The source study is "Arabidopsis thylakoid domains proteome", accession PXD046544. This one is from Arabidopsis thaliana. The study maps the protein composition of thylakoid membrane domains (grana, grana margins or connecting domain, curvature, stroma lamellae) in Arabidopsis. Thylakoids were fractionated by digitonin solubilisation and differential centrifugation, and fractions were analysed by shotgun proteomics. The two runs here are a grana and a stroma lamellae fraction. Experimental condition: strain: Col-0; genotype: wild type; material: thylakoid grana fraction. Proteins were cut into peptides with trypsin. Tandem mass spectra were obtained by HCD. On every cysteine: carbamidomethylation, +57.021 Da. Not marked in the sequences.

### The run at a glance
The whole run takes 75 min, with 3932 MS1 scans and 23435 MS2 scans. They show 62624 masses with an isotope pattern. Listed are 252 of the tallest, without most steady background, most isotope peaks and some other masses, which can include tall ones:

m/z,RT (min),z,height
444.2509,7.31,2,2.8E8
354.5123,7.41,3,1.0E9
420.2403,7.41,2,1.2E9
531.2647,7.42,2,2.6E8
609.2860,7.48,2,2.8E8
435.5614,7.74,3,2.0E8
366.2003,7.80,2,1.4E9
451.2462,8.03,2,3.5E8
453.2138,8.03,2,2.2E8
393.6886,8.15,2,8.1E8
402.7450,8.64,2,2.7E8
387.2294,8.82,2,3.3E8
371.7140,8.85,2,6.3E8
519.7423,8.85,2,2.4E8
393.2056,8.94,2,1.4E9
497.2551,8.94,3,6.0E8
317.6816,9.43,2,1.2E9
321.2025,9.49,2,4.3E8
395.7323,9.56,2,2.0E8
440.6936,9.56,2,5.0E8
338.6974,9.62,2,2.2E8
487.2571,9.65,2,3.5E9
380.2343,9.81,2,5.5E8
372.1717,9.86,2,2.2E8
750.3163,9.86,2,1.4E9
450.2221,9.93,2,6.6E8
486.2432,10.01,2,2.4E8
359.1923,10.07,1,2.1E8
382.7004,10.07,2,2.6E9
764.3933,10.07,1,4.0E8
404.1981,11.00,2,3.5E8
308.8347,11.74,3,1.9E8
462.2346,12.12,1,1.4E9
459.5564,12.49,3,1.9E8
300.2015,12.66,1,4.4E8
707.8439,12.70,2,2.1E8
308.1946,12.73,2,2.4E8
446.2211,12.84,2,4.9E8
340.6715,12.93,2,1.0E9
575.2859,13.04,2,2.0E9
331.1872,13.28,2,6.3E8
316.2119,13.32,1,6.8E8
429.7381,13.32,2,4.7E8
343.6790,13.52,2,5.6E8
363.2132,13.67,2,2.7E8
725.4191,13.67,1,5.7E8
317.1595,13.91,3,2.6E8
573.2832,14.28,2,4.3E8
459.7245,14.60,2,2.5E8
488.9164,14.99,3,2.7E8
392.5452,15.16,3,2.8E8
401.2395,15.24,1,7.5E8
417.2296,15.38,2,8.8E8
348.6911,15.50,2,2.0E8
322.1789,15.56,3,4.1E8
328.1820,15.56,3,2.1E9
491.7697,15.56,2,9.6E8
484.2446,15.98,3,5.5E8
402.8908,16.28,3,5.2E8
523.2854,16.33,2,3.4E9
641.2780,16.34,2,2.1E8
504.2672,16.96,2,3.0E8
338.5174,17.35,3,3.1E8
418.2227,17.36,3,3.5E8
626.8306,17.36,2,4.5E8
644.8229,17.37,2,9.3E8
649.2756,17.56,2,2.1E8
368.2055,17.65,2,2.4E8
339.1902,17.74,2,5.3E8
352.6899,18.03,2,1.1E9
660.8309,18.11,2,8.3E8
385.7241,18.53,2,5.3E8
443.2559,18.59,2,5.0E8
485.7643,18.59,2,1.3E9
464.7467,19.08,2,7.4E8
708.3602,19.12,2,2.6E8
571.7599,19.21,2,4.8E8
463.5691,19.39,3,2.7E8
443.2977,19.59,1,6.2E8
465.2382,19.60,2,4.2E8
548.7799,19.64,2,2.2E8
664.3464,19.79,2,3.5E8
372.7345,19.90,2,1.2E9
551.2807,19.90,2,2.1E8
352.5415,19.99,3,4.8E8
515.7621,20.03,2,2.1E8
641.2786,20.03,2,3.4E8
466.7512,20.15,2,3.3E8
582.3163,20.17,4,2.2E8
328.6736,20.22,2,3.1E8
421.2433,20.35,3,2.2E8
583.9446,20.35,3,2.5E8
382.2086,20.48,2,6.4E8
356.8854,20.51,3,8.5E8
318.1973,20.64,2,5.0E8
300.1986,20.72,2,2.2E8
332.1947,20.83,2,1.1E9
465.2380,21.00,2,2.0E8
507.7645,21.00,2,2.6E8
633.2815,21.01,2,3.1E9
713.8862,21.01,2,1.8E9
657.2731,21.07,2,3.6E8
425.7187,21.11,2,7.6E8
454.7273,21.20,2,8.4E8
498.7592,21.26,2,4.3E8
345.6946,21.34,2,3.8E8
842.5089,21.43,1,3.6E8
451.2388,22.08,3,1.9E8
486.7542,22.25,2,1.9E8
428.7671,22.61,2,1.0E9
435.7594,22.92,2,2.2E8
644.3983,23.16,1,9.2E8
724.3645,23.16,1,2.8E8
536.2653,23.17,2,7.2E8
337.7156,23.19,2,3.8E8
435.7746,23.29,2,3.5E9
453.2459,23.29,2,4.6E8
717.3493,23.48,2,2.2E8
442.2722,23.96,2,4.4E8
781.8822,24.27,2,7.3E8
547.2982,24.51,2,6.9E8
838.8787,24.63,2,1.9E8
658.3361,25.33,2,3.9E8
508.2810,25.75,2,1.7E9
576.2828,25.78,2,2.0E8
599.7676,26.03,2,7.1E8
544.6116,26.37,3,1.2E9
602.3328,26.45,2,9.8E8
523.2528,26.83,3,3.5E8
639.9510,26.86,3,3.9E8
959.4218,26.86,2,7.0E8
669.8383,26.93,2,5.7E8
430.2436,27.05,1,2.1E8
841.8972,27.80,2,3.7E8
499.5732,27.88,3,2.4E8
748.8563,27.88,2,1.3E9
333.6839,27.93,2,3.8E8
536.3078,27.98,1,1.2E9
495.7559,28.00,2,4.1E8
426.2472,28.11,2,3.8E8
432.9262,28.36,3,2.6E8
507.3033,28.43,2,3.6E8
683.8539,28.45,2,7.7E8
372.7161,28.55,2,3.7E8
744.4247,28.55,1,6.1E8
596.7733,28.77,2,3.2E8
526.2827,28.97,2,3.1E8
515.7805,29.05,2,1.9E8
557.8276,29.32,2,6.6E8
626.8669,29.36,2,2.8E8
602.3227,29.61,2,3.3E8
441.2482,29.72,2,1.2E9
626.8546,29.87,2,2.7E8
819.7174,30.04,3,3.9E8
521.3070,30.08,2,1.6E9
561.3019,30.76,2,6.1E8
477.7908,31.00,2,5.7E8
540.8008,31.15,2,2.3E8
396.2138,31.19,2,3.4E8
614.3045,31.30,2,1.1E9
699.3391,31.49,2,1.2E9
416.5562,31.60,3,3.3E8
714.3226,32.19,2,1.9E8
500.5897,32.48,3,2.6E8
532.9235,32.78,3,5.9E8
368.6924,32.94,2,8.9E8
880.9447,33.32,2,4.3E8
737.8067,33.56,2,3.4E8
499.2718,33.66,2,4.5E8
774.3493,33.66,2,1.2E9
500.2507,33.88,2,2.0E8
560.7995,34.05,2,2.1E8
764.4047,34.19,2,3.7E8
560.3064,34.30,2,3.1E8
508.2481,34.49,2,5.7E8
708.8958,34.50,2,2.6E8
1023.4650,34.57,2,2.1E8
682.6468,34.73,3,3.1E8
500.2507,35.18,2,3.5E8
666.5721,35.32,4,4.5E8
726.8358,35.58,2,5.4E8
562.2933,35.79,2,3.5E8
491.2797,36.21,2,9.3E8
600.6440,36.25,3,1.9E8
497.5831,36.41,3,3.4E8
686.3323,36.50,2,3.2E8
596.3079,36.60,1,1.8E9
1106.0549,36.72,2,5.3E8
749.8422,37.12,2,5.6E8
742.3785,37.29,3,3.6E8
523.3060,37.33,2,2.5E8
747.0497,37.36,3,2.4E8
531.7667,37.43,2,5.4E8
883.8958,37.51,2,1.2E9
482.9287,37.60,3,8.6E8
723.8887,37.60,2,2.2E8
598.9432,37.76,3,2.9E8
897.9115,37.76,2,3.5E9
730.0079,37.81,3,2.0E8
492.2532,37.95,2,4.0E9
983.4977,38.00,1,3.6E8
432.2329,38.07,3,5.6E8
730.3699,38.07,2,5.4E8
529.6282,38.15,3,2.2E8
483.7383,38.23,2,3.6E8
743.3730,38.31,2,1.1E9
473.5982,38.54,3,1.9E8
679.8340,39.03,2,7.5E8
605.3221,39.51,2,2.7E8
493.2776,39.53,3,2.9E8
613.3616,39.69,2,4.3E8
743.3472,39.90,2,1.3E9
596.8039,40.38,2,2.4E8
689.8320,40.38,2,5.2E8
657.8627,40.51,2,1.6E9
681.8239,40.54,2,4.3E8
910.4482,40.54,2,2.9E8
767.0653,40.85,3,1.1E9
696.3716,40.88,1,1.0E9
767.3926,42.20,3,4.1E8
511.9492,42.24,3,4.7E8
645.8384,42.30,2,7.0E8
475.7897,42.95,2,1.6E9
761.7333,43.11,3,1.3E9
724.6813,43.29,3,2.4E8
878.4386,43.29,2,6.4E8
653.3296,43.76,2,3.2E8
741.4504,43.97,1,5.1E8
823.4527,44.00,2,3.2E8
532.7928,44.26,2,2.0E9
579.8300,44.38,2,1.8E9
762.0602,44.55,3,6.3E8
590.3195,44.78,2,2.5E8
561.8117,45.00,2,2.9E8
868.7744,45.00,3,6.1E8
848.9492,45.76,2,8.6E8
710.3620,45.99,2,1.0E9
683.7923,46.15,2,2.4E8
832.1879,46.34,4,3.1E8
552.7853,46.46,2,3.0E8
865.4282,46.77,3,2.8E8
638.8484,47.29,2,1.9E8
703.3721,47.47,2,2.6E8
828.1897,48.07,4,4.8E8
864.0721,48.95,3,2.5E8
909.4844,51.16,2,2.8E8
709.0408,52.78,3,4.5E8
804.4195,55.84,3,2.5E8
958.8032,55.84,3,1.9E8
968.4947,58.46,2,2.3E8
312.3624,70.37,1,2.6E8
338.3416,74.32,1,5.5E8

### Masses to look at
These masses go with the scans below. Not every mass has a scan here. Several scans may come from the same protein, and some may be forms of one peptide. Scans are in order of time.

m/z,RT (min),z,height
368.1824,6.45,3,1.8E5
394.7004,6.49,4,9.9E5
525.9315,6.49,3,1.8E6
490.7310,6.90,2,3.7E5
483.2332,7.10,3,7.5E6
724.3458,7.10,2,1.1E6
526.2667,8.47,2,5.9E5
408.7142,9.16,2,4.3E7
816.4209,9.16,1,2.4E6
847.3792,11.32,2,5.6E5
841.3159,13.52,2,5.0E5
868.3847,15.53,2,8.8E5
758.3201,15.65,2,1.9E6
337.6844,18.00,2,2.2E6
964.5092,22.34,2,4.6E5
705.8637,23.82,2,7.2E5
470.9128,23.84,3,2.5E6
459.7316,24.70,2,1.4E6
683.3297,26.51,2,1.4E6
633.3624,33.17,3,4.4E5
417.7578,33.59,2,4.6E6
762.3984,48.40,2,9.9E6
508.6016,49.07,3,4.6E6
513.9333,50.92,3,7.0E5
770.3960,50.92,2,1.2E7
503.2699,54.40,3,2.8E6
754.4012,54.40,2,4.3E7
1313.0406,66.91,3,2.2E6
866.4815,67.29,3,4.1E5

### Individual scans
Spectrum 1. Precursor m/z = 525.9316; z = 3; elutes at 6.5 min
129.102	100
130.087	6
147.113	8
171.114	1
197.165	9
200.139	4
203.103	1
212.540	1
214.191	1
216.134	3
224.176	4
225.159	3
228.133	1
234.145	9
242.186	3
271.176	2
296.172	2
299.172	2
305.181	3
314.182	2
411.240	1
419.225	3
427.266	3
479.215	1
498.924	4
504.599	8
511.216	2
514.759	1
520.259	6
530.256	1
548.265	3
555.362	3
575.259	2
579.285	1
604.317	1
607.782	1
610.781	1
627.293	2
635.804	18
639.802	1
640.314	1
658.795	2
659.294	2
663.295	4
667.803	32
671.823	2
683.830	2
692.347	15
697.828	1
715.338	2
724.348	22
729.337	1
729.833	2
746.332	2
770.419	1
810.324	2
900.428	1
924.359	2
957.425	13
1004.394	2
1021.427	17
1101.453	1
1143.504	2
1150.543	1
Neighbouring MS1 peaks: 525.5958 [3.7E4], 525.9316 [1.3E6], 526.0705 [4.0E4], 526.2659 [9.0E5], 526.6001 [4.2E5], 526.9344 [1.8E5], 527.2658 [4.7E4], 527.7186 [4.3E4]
Sequence: KLGGAKPNM[+15.9949]DENASK
How sure: 99%
Alternative assignments: none
Source protein: Inner membrane protein ALBINO3, chloroplastic (ALB3, Q8LBP4)
Peak assignments: 129.102 is y1-H2O+ | 667.803 is y13++ | 724.348 is y14++ | 635.804 is y13-CH4SO++ | 1021.427 is y9+ | 692.347 is y14-CH4SO++ | 957.425 is y9-CH4SO+ | 234.145 is y2+ | 147.113 is y1+ | 504.599 is p-CH4SO+++ | 520.259 is p-NH3+++ | 130.087 is y1-NH3+ | 200.139 is internal AK | 663.295 is y6+ | 224.176 is b2-H2O+ | 555.362 is b6+ | 419.225 is y4+ | 548.265 is y5+ | 225.159 is b2-NH3+ | 305.181 is y3+ | 427.266 is b5+ | 242.186 is b2+ | 216.134 is y2-H2O+ | 511.216 is y9++ | 627.293 is b12-H2O++ | 299.172 is internal LGGA | 715.338 is b14++ | 659.294 is y13-NH3++ | 671.823 is b13++ | 746.332 is y7-CH4SO+ | 658.795 is y13-H2O++ | 575.259 is y10++ | 924.359 is y8+ | 314.182 is internal GGAK | 1004.394 is y9-NH3+ | 810.324 is y7+ | 610.781 is y11++ | 228.133 is internal LGG | 479.215 is y9-CH4SO++ | 214.191 is a2+ | 171.114 is internal LG | 530.256 is y5-H2O+ | 579.285 is b11++ | 514.759 is b10++

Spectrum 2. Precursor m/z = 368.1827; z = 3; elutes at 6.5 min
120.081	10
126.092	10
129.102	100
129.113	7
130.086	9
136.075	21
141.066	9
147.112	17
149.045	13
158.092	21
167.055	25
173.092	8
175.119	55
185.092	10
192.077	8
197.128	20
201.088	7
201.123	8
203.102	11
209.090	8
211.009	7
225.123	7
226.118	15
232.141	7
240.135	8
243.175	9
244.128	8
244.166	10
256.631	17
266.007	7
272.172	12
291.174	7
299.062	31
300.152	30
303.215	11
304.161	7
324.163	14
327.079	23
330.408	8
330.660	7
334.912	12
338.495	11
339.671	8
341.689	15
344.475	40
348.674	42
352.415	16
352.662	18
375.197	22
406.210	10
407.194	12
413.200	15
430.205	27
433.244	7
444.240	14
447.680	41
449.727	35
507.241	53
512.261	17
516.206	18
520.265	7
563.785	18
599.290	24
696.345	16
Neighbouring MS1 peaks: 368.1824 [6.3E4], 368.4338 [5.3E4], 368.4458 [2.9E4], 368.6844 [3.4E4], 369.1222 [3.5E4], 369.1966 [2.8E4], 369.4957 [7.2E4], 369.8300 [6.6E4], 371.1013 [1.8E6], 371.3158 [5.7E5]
Sequence: DKYPSHAER
How sure: 90%
Alternative assignments: none
Source protein: Uncharacterized protein (At3g46630, A0A384KCV6)
Peak assignments: 175.119 is y1+ | 348.674 is y6++ | 300.152 is y5++ | 430.205 is y7++ | 599.290 is y5+ | 375.197 is y3+ | 136.075 is immonium Y | 158.092 is y1-NH3+ | 512.261 is y4+ | 256.631 is y4++ | 696.345 is y6+ | 226.118 is b2-H2O+ | 407.194 is b3+ | 244.128 is b2+ | 339.671 is y6-H2O++ | 304.161 is y2+ | 129.113 is immonium R

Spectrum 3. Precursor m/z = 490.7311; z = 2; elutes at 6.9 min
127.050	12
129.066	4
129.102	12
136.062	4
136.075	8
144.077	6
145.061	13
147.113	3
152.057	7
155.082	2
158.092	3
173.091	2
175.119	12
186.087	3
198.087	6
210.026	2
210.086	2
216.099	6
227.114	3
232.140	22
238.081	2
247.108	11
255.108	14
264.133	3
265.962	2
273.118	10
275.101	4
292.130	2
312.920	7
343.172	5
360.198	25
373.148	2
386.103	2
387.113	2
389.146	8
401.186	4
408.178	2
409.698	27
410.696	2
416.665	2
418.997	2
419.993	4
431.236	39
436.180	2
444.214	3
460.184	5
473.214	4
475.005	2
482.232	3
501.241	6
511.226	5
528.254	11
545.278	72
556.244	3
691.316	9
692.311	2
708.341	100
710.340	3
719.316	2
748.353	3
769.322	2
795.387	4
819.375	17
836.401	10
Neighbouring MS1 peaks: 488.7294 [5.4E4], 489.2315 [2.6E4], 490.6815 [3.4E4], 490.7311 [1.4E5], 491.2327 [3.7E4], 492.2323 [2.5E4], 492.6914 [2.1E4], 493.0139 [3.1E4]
Sequence: GSQYNAQGR
How sure: 99%
Alternative assignments: none
Source protein: Cytochrome b6-f complex iron-sulfur subunit, chloroplastic (petC, Q9ZR03)
Peak assignments: 708.341 is y6+ | 545.278 is y5+ | 431.236 is y4+ | 360.198 is y3+ | 232.140 is y2+ | 819.375 is y7-NH3+ | 255.108 is b3-H2O+ | 145.061 is b2+ | 175.119 is y1+ | 127.050 is b2-H2O+ | 528.254 is y5-NH3+ | 836.401 is y7+ | 273.118 is b3+ | 691.316 is y6-NH3+ | 136.075 is immonium Y | 216.099 is internal SQ | 198.087 is internal SQ-H2O | 343.172 is y3-NH3+ | 186.087 is internal NA | 158.092 is y1-NH3+ | 264.133 is internal QY-CO | 436.180 is b4+ | 292.130 is internal QY

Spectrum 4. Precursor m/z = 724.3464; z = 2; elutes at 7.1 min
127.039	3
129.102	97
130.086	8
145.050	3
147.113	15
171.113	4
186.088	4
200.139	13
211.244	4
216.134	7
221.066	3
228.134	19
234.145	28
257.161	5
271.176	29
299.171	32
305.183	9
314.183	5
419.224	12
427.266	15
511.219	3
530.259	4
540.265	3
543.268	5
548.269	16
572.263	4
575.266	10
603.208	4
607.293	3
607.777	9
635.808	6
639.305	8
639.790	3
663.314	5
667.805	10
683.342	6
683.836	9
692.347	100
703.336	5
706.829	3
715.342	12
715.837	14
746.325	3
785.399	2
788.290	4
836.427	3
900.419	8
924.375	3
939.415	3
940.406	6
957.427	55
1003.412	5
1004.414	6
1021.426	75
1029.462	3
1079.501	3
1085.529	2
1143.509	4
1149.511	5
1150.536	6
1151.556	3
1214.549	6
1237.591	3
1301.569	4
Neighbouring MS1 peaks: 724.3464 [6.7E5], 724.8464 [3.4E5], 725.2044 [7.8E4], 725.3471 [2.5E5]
Against scan 1, the neutral mass is about 128.09 Da lighter. Recurring here: that scan's y3+, y4+, y5+, y8+, y9+, y9++, y10++ and y13++. Moved by the same mass, divided by the ion's charge: that scan's b5+ to 299.171 (b4+ here), b6+ to 427.266 (b5+ here), b13++ to 607.777 (b12++ here).
Sequence: LGGAKPNM[+15.9949]DENASK
How sure: 99%
Alternative assignments: none
Source protein: Inner membrane protein ALBINO3, chloroplastic (ALB3, Q8LBP4)
Peak assignments: 692.347 is p-CH4SO++ | 129.102 is y1-H2O+ | 1021.426 is y9+ | 957.427 is y9-CH4SO+ | 299.171 is b4+ | 271.176 is a4+ | 234.145 is y2+ | 228.134 is b3+ | 548.269 is y5+ | 427.266 is b5+ | 147.113 is y1+ | 715.837 is p-NH3++ | 200.139 is a3+ | 419.224 is y4+ | 715.342 is p-H2O++ | 667.805 is y13++ | 575.266 is y10++ | 305.183 is y3+ | 607.777 is b12++ | 900.419 is b9+ | 130.086 is y1-NH3+ | 216.134 is y2-H2O+ | 1004.414 is y9-NH3+ | 635.808 is y13-CH4SO++ | 1214.549 is b12+ | 1003.412 is y9-H2O+ | 257.161 is internal GAK | 543.268 is y10-CH4SO++ | 1149.511 is y10+ | 314.183 is internal GGAK | 1301.569 is b13+ | 1143.509 is b11+ | 186.088 is internal NA | 171.113 is b2+ | 603.208 is internal PNM[+15.9949]DE | 572.263 is b11++ | 530.259 is y5-H2O+ | 836.427 is b9-CH4SO+ | 1029.462 is b10+ | 924.375 is y8+ | 511.219 is y9++ | 1085.529 is y10-CH4SO+ | 785.399 is b8+

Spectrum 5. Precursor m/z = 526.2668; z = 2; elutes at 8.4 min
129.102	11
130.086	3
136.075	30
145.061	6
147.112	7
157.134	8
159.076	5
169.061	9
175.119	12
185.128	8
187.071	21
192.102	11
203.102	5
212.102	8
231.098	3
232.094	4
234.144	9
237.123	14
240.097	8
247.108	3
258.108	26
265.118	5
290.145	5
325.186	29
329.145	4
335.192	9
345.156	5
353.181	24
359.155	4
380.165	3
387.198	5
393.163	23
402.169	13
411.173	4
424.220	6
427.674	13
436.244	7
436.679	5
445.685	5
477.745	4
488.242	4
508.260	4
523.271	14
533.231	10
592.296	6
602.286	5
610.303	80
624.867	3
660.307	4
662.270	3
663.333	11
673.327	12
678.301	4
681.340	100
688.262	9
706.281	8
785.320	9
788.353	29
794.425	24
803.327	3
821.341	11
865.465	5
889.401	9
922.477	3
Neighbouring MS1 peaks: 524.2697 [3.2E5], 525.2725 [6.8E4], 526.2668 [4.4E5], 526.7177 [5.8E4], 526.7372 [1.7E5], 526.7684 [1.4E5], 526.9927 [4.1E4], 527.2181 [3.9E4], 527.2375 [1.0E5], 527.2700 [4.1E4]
Sequence: EGALASSTTSK
How sure: 99%
Alternative assignments: none
Source protein: Inner membrane protein ALBINO3, chloroplastic (ALB3, Q8LBP4)
Peak assignments: 681.340 is y7+ | 610.303 is y6+ | 258.108 is b3+ | 353.181 is b4-H2O+ | 794.425 is y8+ | 187.071 is b2+ | 523.271 is y5+ | 129.102 is y1-H2O+ | 663.333 is y7-H2O+ | 234.144 is y2+ | 335.192 is y3+ | 169.061 is b2-H2O+ | 240.097 is b3-H2O+ | 157.134 is internal AL-CO | 185.128 is internal AL | 436.244 is y4+ | 147.112 is y1+ | 592.296 is y6-H2O+ | 424.220 is b5-H2O+ | 865.465 is y9+ | 159.076 is a2+ | 203.102 is internal TT | 130.086 is y1-NH3+ | 922.477 is y10+

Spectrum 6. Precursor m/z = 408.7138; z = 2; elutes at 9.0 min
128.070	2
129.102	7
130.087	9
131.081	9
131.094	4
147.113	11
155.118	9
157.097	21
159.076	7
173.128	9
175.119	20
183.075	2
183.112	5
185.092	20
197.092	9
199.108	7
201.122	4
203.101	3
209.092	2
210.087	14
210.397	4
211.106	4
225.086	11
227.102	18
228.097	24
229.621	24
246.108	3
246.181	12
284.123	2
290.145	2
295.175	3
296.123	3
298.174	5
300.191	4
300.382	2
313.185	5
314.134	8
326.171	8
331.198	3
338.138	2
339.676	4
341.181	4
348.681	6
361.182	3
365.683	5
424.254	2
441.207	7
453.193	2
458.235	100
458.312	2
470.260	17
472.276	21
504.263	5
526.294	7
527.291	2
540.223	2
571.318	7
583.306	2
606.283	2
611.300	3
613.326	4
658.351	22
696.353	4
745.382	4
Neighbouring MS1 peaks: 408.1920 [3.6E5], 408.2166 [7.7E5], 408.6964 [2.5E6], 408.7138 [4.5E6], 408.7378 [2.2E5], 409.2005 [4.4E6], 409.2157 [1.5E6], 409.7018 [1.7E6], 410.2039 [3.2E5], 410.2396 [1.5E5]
Sequence: ASSIPADR
How sure: 99%
Alternative assignments: none
Source protein: Cytochrome b6-f complex iron-sulfur subunit, chloroplastic (petC, Q9ZR03)
Peak assignments: 458.235 is y4+ | 229.621 is y4++ | 228.097 is b3-H2O+ | 658.351 is y6+ | 175.119 is y1+ | 173.128 is internal SI-CO | 131.081 is a2+ | 159.076 is b2+ | 571.318 is y5+ | 441.207 is y4-NH3+ | 183.112 is internal SI-H2O | 298.174 is internal SIP | 745.382 is y7+ | 341.181 is b4-H2O+ | 201.122 is internal SI | 361.182 is y3+ | 246.108 is b3+ | 284.123 is internal PAD | 290.145 is y2+

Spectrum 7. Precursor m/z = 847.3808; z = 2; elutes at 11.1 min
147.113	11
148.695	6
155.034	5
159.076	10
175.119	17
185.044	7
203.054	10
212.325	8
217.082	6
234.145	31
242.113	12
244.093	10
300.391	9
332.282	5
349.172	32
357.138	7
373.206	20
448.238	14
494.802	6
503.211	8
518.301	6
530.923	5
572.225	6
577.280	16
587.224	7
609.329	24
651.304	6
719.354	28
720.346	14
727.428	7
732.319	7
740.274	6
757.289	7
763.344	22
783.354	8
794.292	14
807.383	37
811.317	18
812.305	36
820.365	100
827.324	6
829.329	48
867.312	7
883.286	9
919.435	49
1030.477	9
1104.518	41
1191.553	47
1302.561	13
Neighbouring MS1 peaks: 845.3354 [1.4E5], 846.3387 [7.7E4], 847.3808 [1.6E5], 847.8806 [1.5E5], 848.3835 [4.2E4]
Sequence: ASTDQSGQVGGEEVDSK
How sure: 99%
Alternative assignments: none
Source protein: PGR5-like protein 1B, chloroplastic (PGRL1B, Q8GYC7)
Peak assignments: 820.365 is y8+ | 919.435 is y9+ | 1191.553 is y12+ | 1104.518 is y11+ | 349.172 is y3+ | 234.145 is y2+ | 763.344 is y7+ | 577.280 is y5+ | 448.238 is y4+ | 1302.561 is y13-NH3+ | 242.113 is b3-H2O+ | 147.113 is y1+ | 244.093 is internal DQ | 159.076 is b2+ | 1030.477 is y10-NH3+ | 503.211 is b5+ | 357.138 is b4-H2O+ | 217.082 is internal TD | 651.304 is y13-H2O++ | 572.225 is b6-H2O+

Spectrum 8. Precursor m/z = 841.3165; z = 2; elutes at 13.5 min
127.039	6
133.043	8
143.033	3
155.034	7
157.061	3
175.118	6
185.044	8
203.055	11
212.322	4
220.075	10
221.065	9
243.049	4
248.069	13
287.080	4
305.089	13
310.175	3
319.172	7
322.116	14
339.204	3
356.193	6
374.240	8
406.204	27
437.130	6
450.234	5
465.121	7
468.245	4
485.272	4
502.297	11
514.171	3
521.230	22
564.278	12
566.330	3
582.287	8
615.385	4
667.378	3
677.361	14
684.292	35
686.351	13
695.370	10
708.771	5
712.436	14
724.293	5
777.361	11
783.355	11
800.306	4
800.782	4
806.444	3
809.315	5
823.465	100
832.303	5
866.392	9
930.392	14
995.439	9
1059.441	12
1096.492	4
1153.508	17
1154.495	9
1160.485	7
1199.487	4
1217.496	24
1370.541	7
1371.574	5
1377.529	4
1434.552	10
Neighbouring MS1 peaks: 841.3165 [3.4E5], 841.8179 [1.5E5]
Sequence: CSGCGTEM[+15.9949]VYDSGSR
How sure: 99%
Alternative assignments: none
Source protein: PGR5-like protein 1B, chloroplastic (PGRL1B, Q8GYC7)
Peak assignments: 684.292 is y6+ | 406.204 is y4+ | 1217.496 is y11+ | 521.230 is y5+ | 1153.508 is y11-CH4SO+ | 930.392 is y8+ | 305.089 is b3+ | 248.069 is b2+ | 1059.441 is y9+ | 783.355 is y7+ | 220.075 is a2+ | 1434.552 is y13+ | 866.392 is y8-CH4SO+ | 995.439 is y9-CH4SO+ | 133.043 is a1+ | 1160.485 is y10+ | 319.172 is y3+ | 465.121 is b4+ | 175.118 is y1+ | 832.303 is p-H2O++ | 708.771 is y13-H2O++ | 809.315 is p-CH4SO++ | 287.080 is b3-H2O+ | 1199.487 is y11-H2O+ | 1377.529 is y12+ | 1096.492 is y10-CH4SO+

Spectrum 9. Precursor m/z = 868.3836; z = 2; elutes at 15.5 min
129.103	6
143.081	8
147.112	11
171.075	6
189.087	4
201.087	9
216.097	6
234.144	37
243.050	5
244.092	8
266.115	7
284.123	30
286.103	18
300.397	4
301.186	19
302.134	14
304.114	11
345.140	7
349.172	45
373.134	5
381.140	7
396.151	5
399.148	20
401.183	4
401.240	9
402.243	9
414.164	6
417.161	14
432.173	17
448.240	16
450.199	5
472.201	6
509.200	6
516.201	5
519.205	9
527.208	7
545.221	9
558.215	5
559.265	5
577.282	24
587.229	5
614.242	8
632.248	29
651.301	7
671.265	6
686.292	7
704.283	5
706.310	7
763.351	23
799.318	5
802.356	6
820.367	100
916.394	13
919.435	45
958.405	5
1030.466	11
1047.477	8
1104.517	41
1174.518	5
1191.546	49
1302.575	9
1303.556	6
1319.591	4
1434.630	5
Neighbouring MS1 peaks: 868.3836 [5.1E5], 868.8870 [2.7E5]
Compared with scan 7, this peptide measures about 42.01 Da heavier. Recurring here: that scan's y3+, y4+, y5+, y7+, y8+, y9+, y11+ and y12+. Moved by the same mass: scan 7's b2+ to 201.087, b5+ to 545.221.
Sequence: [+42.0106]-ASTDQSGQVGGEEVDSK
How sure: 75%
Alternative assignments: something else (25%)
Source protein: PGR5-like protein 1B, chloroplastic (PGRL1B, Q8GYC7), if the peptide is right
Peak assignments: 820.367 is y8+ | 1191.546 is y12+ | 919.435 is y9+ | 349.172 is y3+ | 1104.517 is y11+ | 234.144 is y2+ | 284.123 is b3-H2O+ | 632.248 is b6+ | 577.282 is y5+ | 763.351 is y7+ | 399.148 is b4-H2O+ | 286.103 is internal STD-H2O | 432.173 is internal STDQ | 448.240 is y4+ | 417.161 is b4+ | 302.134 is b3+ | 916.394 is b9+ | 1030.466 is y10-NH3+ | 147.112 is y1+ | 304.114 is internal STD | 1302.575 is y13-NH3+ | 545.221 is b5+ | 201.087 is b2+ | 244.092 is internal DQ | 614.242 is b6-H2O+ | 345.140 is internal TDQ | 527.208 is b5-H2O+ | 651.301 is y13-H2O++ | 216.097 is internal QS | 802.356 is y8-H2O+ | 671.265 is b7-H2O+ | 129.103 is y1-H2O+ | 171.075 is internal ST-H2O | 799.318 is b8-H2O+ | 373.134 is internal GGEE | 1174.518 is y12-NH3+ | 1434.630 is y14+ | 189.087 is internal ST

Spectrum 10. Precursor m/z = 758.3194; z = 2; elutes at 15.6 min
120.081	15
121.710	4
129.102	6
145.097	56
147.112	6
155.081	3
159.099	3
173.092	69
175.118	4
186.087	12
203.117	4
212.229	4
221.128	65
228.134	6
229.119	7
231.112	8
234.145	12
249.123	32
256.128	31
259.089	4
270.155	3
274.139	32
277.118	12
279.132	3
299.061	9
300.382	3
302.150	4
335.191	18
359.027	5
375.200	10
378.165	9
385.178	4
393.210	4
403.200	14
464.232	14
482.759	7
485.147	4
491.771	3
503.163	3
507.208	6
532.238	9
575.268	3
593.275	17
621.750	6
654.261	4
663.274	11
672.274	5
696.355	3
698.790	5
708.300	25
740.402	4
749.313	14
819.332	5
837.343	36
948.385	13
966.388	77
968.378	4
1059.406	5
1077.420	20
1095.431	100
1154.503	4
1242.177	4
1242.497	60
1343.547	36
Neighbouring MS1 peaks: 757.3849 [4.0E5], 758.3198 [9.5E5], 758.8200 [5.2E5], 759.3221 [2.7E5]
Sequence: TATFEEEDEETSK
How sure: 99%
Alternative assignments: none
Source protein: Probable zinc metalloprotease EGY1, chloroplastic (EGY1, Q949Y5)
Peak assignments: 1095.431 is y9+ | 966.388 is y8+ | 173.092 is b2+ | 221.128 is internal TF-CO | 1242.497 is y10+ | 145.097 is a2+ | 837.343 is y7+ | 1343.547 is y11+ | 249.123 is internal TF | 274.139 is b3+ | 256.128 is b3-H2O+ | 708.300 is y6+ | 1077.420 is y9-H2O+ | 335.191 is y3+ | 593.275 is y5+ | 120.081 is immonium F | 464.232 is y4+ | 403.200 is b4-H2O+ | 749.313 is p-H2O++ | 948.385 is y8-H2O+ | 277.118 is internal FE | 234.145 is y2+ | 663.274 is y11-H2O++ | 378.165 is internal TFE | 532.238 is b5-H2O+ | 231.112 is internal TF-H2O | 129.102 is y1-H2O+ | 507.208 is internal TFEE | 147.112 is y1+ | 621.750 is y10++ | 672.274 is y11++ | 698.790 is y12-H2O++ | 819.332 is y7-H2O+ | 259.089 is internal EE | 575.268 is y5-H2O+ | 155.081 is b2-H2O+ | 503.163 is internal EEED

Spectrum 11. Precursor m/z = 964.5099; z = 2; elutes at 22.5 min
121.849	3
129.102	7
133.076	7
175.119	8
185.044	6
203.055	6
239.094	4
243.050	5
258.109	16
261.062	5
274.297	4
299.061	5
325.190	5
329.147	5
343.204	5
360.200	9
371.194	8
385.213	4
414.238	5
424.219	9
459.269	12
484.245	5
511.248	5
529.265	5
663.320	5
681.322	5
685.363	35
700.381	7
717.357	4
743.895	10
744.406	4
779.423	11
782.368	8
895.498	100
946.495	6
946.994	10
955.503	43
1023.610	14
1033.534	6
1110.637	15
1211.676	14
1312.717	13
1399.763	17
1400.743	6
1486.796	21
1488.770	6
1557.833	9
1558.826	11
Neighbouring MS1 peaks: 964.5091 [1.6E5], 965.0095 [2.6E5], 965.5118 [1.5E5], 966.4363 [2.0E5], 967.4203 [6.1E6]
Against scan 5, the neutral mass is about 876.49 Da heavier. The peaks in common include scan 5's b3+. Shifted by that mass: scan 5's y1+ to 1023.610 (y9+ here), y2+ to 1110.637 (y10+ here), y3+ to 1211.676 (y11+ here), y4+ to 1312.717 (y12+ here), y5+ to 1399.763 (y13+ here).
Sequence: EGALASSTTSKPLPEVGQR
How sure: 99%
Alternative assignments: none
Source protein: Inner membrane protein ALBINO3, chloroplastic (ALB3, Q8LBP4)
Peak assignments: 895.498 is y8+ | 955.503 is p-H2O++ | 685.363 is y6+ | 1486.796 is y14+ | 1399.763 is y13+ | 258.109 is b3+ | 1110.637 is y10+ | 1211.676 is y11+ | 1023.610 is y9+ | 1312.717 is y12+ | 459.269 is y4+ | 779.423 is y15++ | 1558.826 is y15+ M+1 | 743.895 is y14++ | 360.200 is y3+ | 424.219 is b5-H2O+ | 1557.833 is y15+ | 175.119 is y1+ | 371.194 is b4+ | 700.381 is y13++ | 1033.534 is b11+ | 529.265 is b6+ | 414.238 is internal TSKP | 511.248 is b6-H2O+

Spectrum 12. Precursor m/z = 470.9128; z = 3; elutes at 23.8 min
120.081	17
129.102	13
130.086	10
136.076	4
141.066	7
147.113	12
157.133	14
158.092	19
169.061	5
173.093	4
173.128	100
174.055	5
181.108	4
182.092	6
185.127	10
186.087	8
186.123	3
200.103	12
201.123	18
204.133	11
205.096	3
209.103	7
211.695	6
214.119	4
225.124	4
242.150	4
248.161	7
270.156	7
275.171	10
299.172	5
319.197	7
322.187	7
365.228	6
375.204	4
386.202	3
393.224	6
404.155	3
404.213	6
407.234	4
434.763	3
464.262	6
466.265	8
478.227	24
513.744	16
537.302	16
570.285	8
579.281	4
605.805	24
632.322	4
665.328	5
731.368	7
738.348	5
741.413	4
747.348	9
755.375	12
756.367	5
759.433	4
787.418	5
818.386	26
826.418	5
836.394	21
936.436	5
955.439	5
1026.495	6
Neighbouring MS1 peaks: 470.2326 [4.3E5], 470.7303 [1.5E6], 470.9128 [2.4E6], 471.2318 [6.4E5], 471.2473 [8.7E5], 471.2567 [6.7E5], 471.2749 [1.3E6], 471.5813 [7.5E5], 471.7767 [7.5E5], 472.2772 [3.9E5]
Sequence: SLALAHADIDEAGK
How sure: 99%
Alternative assignments: none
Source protein: Cytochrome b6-f complex iron-sulfur subunit, chloroplastic (petC, Q9ZR03)
Peak assignments: 173.128 is a2+ | 818.386 is y8+ | 605.805 is y12++ | 478.227 is y9++ | 201.123 is b2+ | 513.744 is y10++ | 157.133 is internal LA-CO | 129.102 is y1-H2O+ | 147.113 is y1+ | 204.133 is y2+ | 275.171 is y3+ | 185.127 is internal LA | 130.086 is y1-NH3+ | 747.348 is y7+ | 570.285 is y11++ | 322.187 is internal LAH | 209.103 is internal AH | 393.224 is internal ALAH | 404.213 is y4+ | 955.439 is y9+ | 181.108 is internal AH-CO | 632.322 is y6+ | 186.123 is y2-H2O+ | 386.202 is y4-H2O+

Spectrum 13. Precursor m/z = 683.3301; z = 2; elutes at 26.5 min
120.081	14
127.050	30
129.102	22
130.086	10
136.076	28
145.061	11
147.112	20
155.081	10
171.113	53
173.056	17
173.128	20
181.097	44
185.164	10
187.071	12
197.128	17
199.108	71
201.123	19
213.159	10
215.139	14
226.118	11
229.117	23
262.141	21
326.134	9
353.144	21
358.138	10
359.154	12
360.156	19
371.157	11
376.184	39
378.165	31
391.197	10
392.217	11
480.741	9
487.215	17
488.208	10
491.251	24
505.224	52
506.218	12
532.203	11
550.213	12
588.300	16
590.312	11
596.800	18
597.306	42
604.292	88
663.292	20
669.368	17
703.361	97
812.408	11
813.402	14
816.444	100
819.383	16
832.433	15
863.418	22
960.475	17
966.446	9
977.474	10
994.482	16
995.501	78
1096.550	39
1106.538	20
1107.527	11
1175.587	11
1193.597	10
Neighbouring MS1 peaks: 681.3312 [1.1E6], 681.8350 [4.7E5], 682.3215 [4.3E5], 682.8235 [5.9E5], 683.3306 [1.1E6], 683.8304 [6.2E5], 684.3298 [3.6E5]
Sequence: none found

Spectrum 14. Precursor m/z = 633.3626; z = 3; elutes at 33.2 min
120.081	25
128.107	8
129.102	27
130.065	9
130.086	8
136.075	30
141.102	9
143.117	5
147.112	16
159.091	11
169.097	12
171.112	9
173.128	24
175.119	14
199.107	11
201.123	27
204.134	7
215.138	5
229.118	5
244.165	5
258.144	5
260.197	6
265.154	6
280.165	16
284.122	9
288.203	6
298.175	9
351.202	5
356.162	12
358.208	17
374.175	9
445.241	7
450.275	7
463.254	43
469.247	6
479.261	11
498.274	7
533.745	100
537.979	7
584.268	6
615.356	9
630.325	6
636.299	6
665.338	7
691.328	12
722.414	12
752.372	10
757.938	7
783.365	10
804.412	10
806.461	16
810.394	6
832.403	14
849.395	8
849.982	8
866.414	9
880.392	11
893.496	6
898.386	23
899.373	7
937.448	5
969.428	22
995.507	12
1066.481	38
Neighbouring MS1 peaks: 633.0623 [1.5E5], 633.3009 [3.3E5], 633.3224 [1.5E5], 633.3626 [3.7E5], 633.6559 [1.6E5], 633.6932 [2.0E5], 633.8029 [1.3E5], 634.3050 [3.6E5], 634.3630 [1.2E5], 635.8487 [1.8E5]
Sequence: no confident match

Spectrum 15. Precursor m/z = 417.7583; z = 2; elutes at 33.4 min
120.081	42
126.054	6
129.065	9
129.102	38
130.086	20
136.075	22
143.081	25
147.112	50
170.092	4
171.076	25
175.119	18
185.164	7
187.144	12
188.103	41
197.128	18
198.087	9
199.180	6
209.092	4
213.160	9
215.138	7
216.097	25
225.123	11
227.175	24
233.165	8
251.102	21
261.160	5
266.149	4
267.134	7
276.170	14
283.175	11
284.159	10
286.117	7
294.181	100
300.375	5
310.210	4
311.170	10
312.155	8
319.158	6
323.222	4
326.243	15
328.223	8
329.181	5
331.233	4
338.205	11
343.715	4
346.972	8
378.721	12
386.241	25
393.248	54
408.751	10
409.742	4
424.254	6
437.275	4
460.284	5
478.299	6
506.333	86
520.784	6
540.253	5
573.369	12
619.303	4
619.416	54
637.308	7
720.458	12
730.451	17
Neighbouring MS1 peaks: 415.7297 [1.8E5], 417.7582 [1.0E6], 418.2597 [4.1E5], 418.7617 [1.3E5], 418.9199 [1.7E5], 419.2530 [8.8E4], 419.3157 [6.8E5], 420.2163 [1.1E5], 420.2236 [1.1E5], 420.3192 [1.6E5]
Sequence: NTLLVFK
How sure: 99%
Alternative assignments: none
Source protein: Inner membrane protein ALBINO3, chloroplastic (ALB3, Q8LBP4)
Peak assignments: 294.181 is y2+ | 506.333 is y4+ | 393.248 is y3+ | 619.416 is y5+ | 147.112 is y1+ | 120.081 is immonium F | 188.103 is a2+ | 129.102 is y1-H2O+ | 216.097 is b2+ | 227.175 is internal LL | 130.086 is y1-NH3+ | 197.128 is internal TL-H2O | 326.243 is internal LLV | 276.170 is y2-H2O+ | 187.144 is internal TL-CO | 720.458 is y6+ | 311.170 is b3-H2O+ | 408.751 is p-H2O++ | 213.160 is internal LV | 198.087 is b2-H2O+ | 312.155 is b3-NH3+ | 328.223 is internal TLL | 185.164 is internal LV-CO | 215.138 is internal TL | 424.254 is b4-H2O+ | 199.180 is internal LL-CO | 329.181 is b3+ | 310.210 is y5++

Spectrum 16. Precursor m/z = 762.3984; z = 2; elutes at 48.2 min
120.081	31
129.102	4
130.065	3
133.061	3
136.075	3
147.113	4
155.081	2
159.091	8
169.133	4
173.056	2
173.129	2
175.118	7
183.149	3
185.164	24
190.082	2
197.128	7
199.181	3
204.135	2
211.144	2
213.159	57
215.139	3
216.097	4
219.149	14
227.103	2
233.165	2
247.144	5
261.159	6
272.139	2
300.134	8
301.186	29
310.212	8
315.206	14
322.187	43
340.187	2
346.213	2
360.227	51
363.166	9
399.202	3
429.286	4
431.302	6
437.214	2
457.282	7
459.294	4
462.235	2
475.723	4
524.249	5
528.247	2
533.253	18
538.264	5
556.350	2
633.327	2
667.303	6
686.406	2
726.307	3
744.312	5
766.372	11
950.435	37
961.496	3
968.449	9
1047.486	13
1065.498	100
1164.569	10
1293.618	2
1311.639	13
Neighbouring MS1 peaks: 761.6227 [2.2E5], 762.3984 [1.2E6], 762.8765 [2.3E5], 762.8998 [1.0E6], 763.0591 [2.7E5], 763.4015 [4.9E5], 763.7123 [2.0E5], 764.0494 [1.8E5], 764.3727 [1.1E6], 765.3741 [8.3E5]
Sequence: VLFVPW[+15.9949]VETDFR
How sure: 90%
Alternative assignments: none
Source protein: Cytochrome b6-f complex iron-sulfur subunit, chloroplastic (petC, Q9ZR03)
Peak assignments: 1065.498 is y8+ | 213.159 is b2+ | 360.227 is b3+ | 322.187 is y2+ | 950.435 is y7-H2O+ | 120.081 is immonium F | 185.164 is a2+ | 533.253 is y8++ | 219.149 is internal FV-CO | 1311.639 is y10+ | 1047.486 is y8-H2O+ | 766.372 is y6+ | 1164.569 is y9+ | 968.449 is y7+ | 300.134 is internal PW[+15.9949] | 159.091 is immonium W | 197.128 is internal VP | 457.282 is internal LFVP | 175.118 is y1+ | 261.159 is internal LF | 667.303 is y5+ | 431.302 is a4+ | 524.249 is y8-H2O++ | 247.144 is internal FV | 538.264 is y4+ | 169.133 is internal VP-CO | 475.723 is y7-H2O++ | 459.294 is b4+ | 399.202 is internal VPW[+15.9949] | 437.214 is y3+ | 272.139 is internal PW[+15.9949]-CO | 233.165 is internal LF-CO | 528.247 is internal PW[+15.9949]VE | 1293.618 is y10-H2O+ | 556.350 is b5+

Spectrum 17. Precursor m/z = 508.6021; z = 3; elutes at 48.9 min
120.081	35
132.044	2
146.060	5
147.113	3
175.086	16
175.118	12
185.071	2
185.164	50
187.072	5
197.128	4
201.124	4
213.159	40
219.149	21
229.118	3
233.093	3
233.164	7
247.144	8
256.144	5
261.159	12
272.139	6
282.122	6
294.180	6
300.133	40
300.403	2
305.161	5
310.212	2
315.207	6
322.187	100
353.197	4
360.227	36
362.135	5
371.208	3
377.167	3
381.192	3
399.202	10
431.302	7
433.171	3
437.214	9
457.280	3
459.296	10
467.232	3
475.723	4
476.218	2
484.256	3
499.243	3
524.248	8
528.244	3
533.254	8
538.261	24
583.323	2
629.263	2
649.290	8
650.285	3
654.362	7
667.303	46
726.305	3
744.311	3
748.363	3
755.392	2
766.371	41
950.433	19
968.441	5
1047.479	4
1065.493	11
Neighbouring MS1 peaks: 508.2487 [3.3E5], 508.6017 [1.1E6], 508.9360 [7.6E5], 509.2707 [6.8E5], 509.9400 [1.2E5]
Same neutral mass as scan 16, at another charge. The peaks in common include scan 16's y2+, y3+, y4+, y5+, y6+, y7+, y8+ and y8++.
Sequence: VLFVPW[+15.9949]VETDFR
How sure: 90%
Alternative assignments: none
Source protein: Cytochrome b6-f complex iron-sulfur subunit, chloroplastic (petC, Q9ZR03)
Peak assignments: 322.187 is y2+ | 185.164 is a2+ | 667.303 is y5+ | 766.371 is y6+ | 213.159 is b2+ | 300.133 is internal PW[+15.9949] | 360.227 is b3+ | 120.081 is immonium F | 538.261 is y4+ | 219.149 is internal FV-CO | 950.433 is y7-H2O+ | 175.118 is y1+ | 261.159 is internal LF | 1065.493 is y8+ | 459.296 is b4+ | 399.202 is internal VPW[+15.9949] | 437.214 is y3+ | 649.290 is y5-H2O+ | 533.254 is y8++ | 247.144 is internal FV | 524.248 is y8-H2O++ | 431.302 is a4+ | 233.164 is internal LF-CO | 272.139 is internal PW[+15.9949]-CO | 968.441 is y7+ | 305.161 is y2-NH3+ | 475.723 is y7-H2O++ | 1047.479 is y8-H2O+ | 201.124 is internal VE-CO | 197.128 is internal VP | 457.280 is internal LFVP | 748.363 is y6-H2O+ | 528.244 is internal PW[+15.9949]VE | 229.118 is internal VE | 476.218 is y7-NH3++

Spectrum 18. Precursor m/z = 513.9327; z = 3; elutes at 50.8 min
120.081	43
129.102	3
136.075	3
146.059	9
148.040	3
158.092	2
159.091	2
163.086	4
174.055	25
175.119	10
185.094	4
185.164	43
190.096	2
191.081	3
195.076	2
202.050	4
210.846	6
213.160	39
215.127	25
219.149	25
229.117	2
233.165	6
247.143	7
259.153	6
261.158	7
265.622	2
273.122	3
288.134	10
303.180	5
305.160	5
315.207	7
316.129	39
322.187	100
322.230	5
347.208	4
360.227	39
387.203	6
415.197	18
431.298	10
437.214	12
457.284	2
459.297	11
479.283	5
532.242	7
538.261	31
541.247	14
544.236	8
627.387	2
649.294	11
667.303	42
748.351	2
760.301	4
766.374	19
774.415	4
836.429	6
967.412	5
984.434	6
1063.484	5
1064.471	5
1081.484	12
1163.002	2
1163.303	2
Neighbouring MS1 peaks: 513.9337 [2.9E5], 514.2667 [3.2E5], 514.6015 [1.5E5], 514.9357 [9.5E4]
Relative to scan 17, this peptide measures about 15.99 Da heavier. Shared peaks include scan 17's b3+, b4+, y1+, y2+, y3+, y4+, y5+ and y6+. Shifted by that mass, divided by the ion's charge: scan 17's y7+ to 984.434, y8+ to 1081.484, y8++ to 541.247.
Sequence: VLFVPW[+31.9898]VETDFR
How sure: 90%
Alternative assignments: none
Source protein: Cytochrome b6-f complex iron-sulfur subunit, chloroplastic (petC, Q9ZR03)
Peak assignments: 322.187 is y2+ | 185.164 is a2+ | 120.081 is immonium F | 667.303 is y5+ | 360.227 is b3+ | 316.129 is internal PW[+31.9898] | 213.160 is b2+ | 538.261 is y4+ | 219.149 is internal FV-CO | 766.374 is y6+ | 415.197 is internal VPW[+31.9898] | 541.247 is y8++ | 437.214 is y3+ | 1081.484 is y8+ | 459.297 is b4+ | 649.294 is y5-H2O+ | 431.298 is a4+ | 175.119 is y1+ | 288.134 is internal PW[+31.9898]-CO | 544.236 is internal PW[+31.9898]VE | 532.242 is y8-H2O++ | 247.143 is internal FV | 261.158 is internal LF | 984.434 is y7+ | 233.165 is internal LF-CO | 305.160 is y2-NH3+ | 967.412 is y7-NH3+ | 1063.484 is y8-H2O+ | 1064.471 is y8-NH3+ | 774.415 is b6+ | 229.117 is internal VE | 158.092 is y1-NH3+ | 159.091 is immonium W

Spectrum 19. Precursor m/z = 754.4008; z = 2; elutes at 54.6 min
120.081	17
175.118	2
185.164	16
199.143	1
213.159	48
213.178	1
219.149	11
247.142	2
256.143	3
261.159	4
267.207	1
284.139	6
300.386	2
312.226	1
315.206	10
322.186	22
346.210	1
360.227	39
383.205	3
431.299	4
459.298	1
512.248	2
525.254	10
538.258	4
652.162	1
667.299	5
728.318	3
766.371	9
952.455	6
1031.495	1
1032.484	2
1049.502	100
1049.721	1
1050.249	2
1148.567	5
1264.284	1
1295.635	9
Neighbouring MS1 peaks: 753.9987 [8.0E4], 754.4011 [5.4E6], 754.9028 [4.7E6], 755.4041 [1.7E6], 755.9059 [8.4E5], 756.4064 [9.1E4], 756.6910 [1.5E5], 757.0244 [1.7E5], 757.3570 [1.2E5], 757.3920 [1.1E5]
Relative to scan 16, the neutral mass is about 16.00 Da lighter. Recurring here: that scan's b2+, b3+, b4+, y1+, y2+, y4+, y5+ and y6+. Shifted by that mass, divided by the ion's charge: scan 16's y7+ to 952.455, y8+ to 1049.502, y8++ to 525.254, y9+ to 1148.567, y10+ to 1295.635.
Sequence: VLFVPWVETDFR
How sure: 99%
Alternative assignments: none
Source protein: Cytochrome b6-f complex iron-sulfur subunit, chloroplastic (petC, Q9ZR03)
Peak assignments: 1049.502 is y8+ | 213.159 is b2+ | 360.227 is b3+ | 322.186 is y2+ | 120.081 is immonium F | 185.164 is a2+ | 219.149 is internal FV-CO | 525.254 is y8++ | 766.371 is y6+ | 1295.635 is y10+ | 284.139 is internal PW | 952.455 is y7+ | 667.299 is y5+ | 1148.567 is y9+ | 538.258 is y4+ | 261.159 is internal LF | 431.299 is a4+ | 256.143 is internal PW-CO | 383.205 is internal VPW | 728.318 is internal PWVETD | 247.142 is internal FV | 512.248 is internal PWVE | 175.118 is y1+ | 1032.484 is y8-NH3+ | 459.298 is b4+ | 1031.495 is y8-H2O+

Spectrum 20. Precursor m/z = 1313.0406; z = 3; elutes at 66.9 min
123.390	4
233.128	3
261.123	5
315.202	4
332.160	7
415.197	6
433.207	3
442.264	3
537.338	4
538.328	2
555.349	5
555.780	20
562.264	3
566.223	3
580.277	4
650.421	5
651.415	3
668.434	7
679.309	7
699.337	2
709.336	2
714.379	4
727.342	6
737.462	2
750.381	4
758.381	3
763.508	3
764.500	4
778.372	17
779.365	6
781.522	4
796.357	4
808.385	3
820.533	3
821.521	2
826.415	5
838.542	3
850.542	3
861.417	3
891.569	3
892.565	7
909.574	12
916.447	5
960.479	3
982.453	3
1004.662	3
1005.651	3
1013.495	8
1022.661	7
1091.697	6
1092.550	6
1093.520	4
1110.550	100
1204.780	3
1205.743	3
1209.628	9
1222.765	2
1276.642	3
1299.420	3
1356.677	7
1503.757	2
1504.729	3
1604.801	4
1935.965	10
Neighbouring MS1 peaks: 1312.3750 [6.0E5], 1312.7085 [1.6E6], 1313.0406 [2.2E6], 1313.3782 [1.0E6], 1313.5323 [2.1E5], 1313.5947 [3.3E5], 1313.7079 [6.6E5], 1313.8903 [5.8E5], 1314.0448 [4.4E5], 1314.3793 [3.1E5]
Sequence: TLNLLLLGALSLPTGYM[+15.9949]LVPYATFFVPPGTGGGGGGTPAK as its M+2 isotope
How sure: 80%
Alternative assignments: TLNLLLLGALSLP[+15.9949]TGYMLVPYATFFVPPGTGGGGGGTPAK as its M+2 isotope (5%)
These differ only in where the modification sits.
Source protein: Cytochrome b6-f complex iron-sulfur subunit, chloroplastic (petC, Q9ZR03)
Peak assignments for the first candidate: 1110.550 is y14+ | 555.780 is y14++ | 909.574 is b9+ | 1935.965 is y21+ | 1209.628 is y15+ | 1013.495 is y13+ | 1022.661 is b10+ | 332.160 is internal PYA | 1356.677 is y16+ | 679.309 is internal PTGYM[+15.9949]L | 668.434 is b6+ | 892.565 is b9-H2O+ M+1 | 1092.550 is y14-H2O+ | 1091.697 is b11-H2O+ | 727.342 is internal PYATFF | 555.349 is b5+ | 650.421 is b6-H2O+ | 916.447 is y12+ | 261.123 is internal PY | 315.202 is y3+ | 764.500 is b7-NH3+ | 781.522 is b7+ | 580.277 is internal PYATF | 1093.520 is y14-NH3+ | 1604.801 is y18+ | 537.338 is b5-H2O+ | 763.508 is b7-H2O+ | 651.415 is b6-NH3+ | 433.207 is internal PYAT | 442.264 is b4+ | 1204.780 is b12-H2O+ | 1205.743 is b12-NH3+ | 233.128 is internal PY-CO | 566.223 is internal PTGYM[+15.9949] | 891.569 is b9-H2O+ | 820.533 is b8-H2O+ | 758.381 is y10+ | 1004.662 is b10-H2O+ | 838.542 is b8+ | 1222.765 is b12+ | 1503.757 is y17+ | 821.521 is b8-NH3+ | 538.328 is b5-NH3+

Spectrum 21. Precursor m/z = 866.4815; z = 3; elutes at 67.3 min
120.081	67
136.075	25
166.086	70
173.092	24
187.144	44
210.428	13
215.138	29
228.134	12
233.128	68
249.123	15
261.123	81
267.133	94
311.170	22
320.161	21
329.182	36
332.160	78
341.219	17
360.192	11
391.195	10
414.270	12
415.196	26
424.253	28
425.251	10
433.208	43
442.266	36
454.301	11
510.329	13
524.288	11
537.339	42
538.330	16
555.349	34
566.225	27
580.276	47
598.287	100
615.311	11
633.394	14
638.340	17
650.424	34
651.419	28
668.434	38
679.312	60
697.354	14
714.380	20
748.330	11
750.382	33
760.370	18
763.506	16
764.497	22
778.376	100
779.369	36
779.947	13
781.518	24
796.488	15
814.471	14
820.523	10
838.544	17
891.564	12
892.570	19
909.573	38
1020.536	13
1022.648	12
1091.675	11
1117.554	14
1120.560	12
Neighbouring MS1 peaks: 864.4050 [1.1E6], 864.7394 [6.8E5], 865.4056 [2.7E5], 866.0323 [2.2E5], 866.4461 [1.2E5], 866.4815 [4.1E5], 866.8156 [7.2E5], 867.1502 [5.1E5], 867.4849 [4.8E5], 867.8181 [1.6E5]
Sequence: TLNLLLLGALSLPTGYM[+15.9949]LVPYATF
How sure: 90%
Alternative assignments: TLNLLLLGALSLP[+15.9949]TGYMLVPYATF (5%)
These differ only in where the modification sits.
Source protein: Cytochrome b6-f complex iron-sulfur subunit, chloroplastic (petC, Q9ZR03)
Peak assignments for the first candidate: 598.287 is y5+ | 267.133 is y2+ | 261.123 is internal PY | 332.160 is internal PYA | 166.086 is y1+ | 233.128 is internal PY-CO | 120.081 is immonium F | 679.312 is internal PTGYM[+15.9949]L | 580.276 is y5-H2O+ | 187.144 is a2+ | 433.208 is internal PYAT | 537.339 is b5-H2O+ | 909.573 is b9+ | 668.434 is b6+ | 329.182 is b3+ | 442.266 is b4+ | 650.424 is b6-H2O+ | 555.349 is b5+ | 215.138 is b2+ | 424.253 is b4-H2O+ | 566.225 is internal PTGYM[+15.9949] | 136.075 is immonium Y | 781.518 is b7+ | 173.092 is internal AT | 764.497 is b7-NH3+ | 311.170 is b3-H2O+ | 320.161 is y3-H2O+ | 838.544 is b8+ | 341.219 is internal LNL | 763.506 is b7-H2O+ | 249.123 is y2-H2O+ | 697.354 is y6+ | 228.134 is internal LN | 414.270 is a4+ | 891.564 is b9-H2O+ | 454.301 is internal LNLL | 360.192 is internal M[+15.9949]LV | 1091.675 is b11-H2O+ | 820.523 is b8-H2O+

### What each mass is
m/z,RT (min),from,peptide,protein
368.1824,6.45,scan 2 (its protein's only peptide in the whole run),DKYPSHAER,Uncharacterized protein (A0A384KCV6) (rests on one peptide)
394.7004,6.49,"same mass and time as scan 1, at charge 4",KLGGAKPNM[+15.9949]DENASK,ALB3
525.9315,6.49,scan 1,KLGGAKPNM[+15.9949]DENASK,ALB3
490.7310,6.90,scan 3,GSQYNAQGR,petC
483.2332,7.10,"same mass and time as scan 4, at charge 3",LGGAKPNM[+15.9949]DENASK,ALB3
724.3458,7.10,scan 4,LGGAKPNM[+15.9949]DENASK,ALB3
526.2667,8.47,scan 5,EGALASSTTSK,ALB3
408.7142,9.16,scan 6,ASSIPADR,petC
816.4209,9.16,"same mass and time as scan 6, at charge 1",ASSIPADR,petC
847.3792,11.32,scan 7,ASTDQSGQVGGEEVDSK,PGRL1B
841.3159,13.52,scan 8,CSGCGTEM[+15.9949]VYDSGSR,PGRL1B
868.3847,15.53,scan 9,[+42.0106]-ASTDQSGQVGGEEVDSK (uncertain),"PGRL1B, if the peptide is right"
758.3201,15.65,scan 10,TATFEEEDEETSK,EGY1
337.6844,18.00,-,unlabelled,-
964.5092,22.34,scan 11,EGALASSTTSKPLPEVGQR,ALB3
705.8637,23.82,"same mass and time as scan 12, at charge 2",SLALAHADIDEAGK,petC
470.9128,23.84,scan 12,SLALAHADIDEAGK,petC
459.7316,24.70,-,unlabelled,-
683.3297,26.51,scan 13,unlabelled,-
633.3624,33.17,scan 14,unlabelled,-
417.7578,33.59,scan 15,NTLLVFK,ALB3
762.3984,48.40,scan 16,VLFVPW[+15.9949]VETDFR,petC
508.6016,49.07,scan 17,VLFVPW[+15.9949]VETDFR,petC
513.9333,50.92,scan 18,VLFVPW[+31.9898]VETDFR,petC
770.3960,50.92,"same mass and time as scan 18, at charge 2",VLFVPW[+31.9898]VETDFR,petC
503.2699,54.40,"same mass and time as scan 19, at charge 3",VLFVPWVETDFR,petC
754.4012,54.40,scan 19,VLFVPWVETDFR,petC
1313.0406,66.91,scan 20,TLNLLLLGALSLPTGYM[+15.9949]LVPYATFFVPPGTGGGGGGTPAK as its M+2 isotope (site uncertain),petC
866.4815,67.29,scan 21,TLNLLLLGALSLPTGYM[+15.9949]LVPYATF (site uncertain),petC

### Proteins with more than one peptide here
- Scans 1, 4, 5, 11 and 15: 5 peptides of Inner membrane protein ALBINO3, chloroplastic (ALB3, Q8LBP4). These scans cover residues 311-317, 354-368 and 433-451 of its 462 residues.
- Scans 3, 6, 12, 16, 17, 18, 19, 20 and 21: 6 peptides of Cytochrome b6-f complex iron-sulfur subunit, chloroplastic (petC, Q9ZR03). These scans cover residues 51-58, 67-106, 179-187 and 196-221 of its 229 residues.
- Scans 7 and 8: 2 peptides of PGR5-like protein 1B, chloroplastic (PGRL1B, Q8GYC7). These scans cover residues 50-66 and 289-303 of its 313 residues. Scan 9 may belong here too.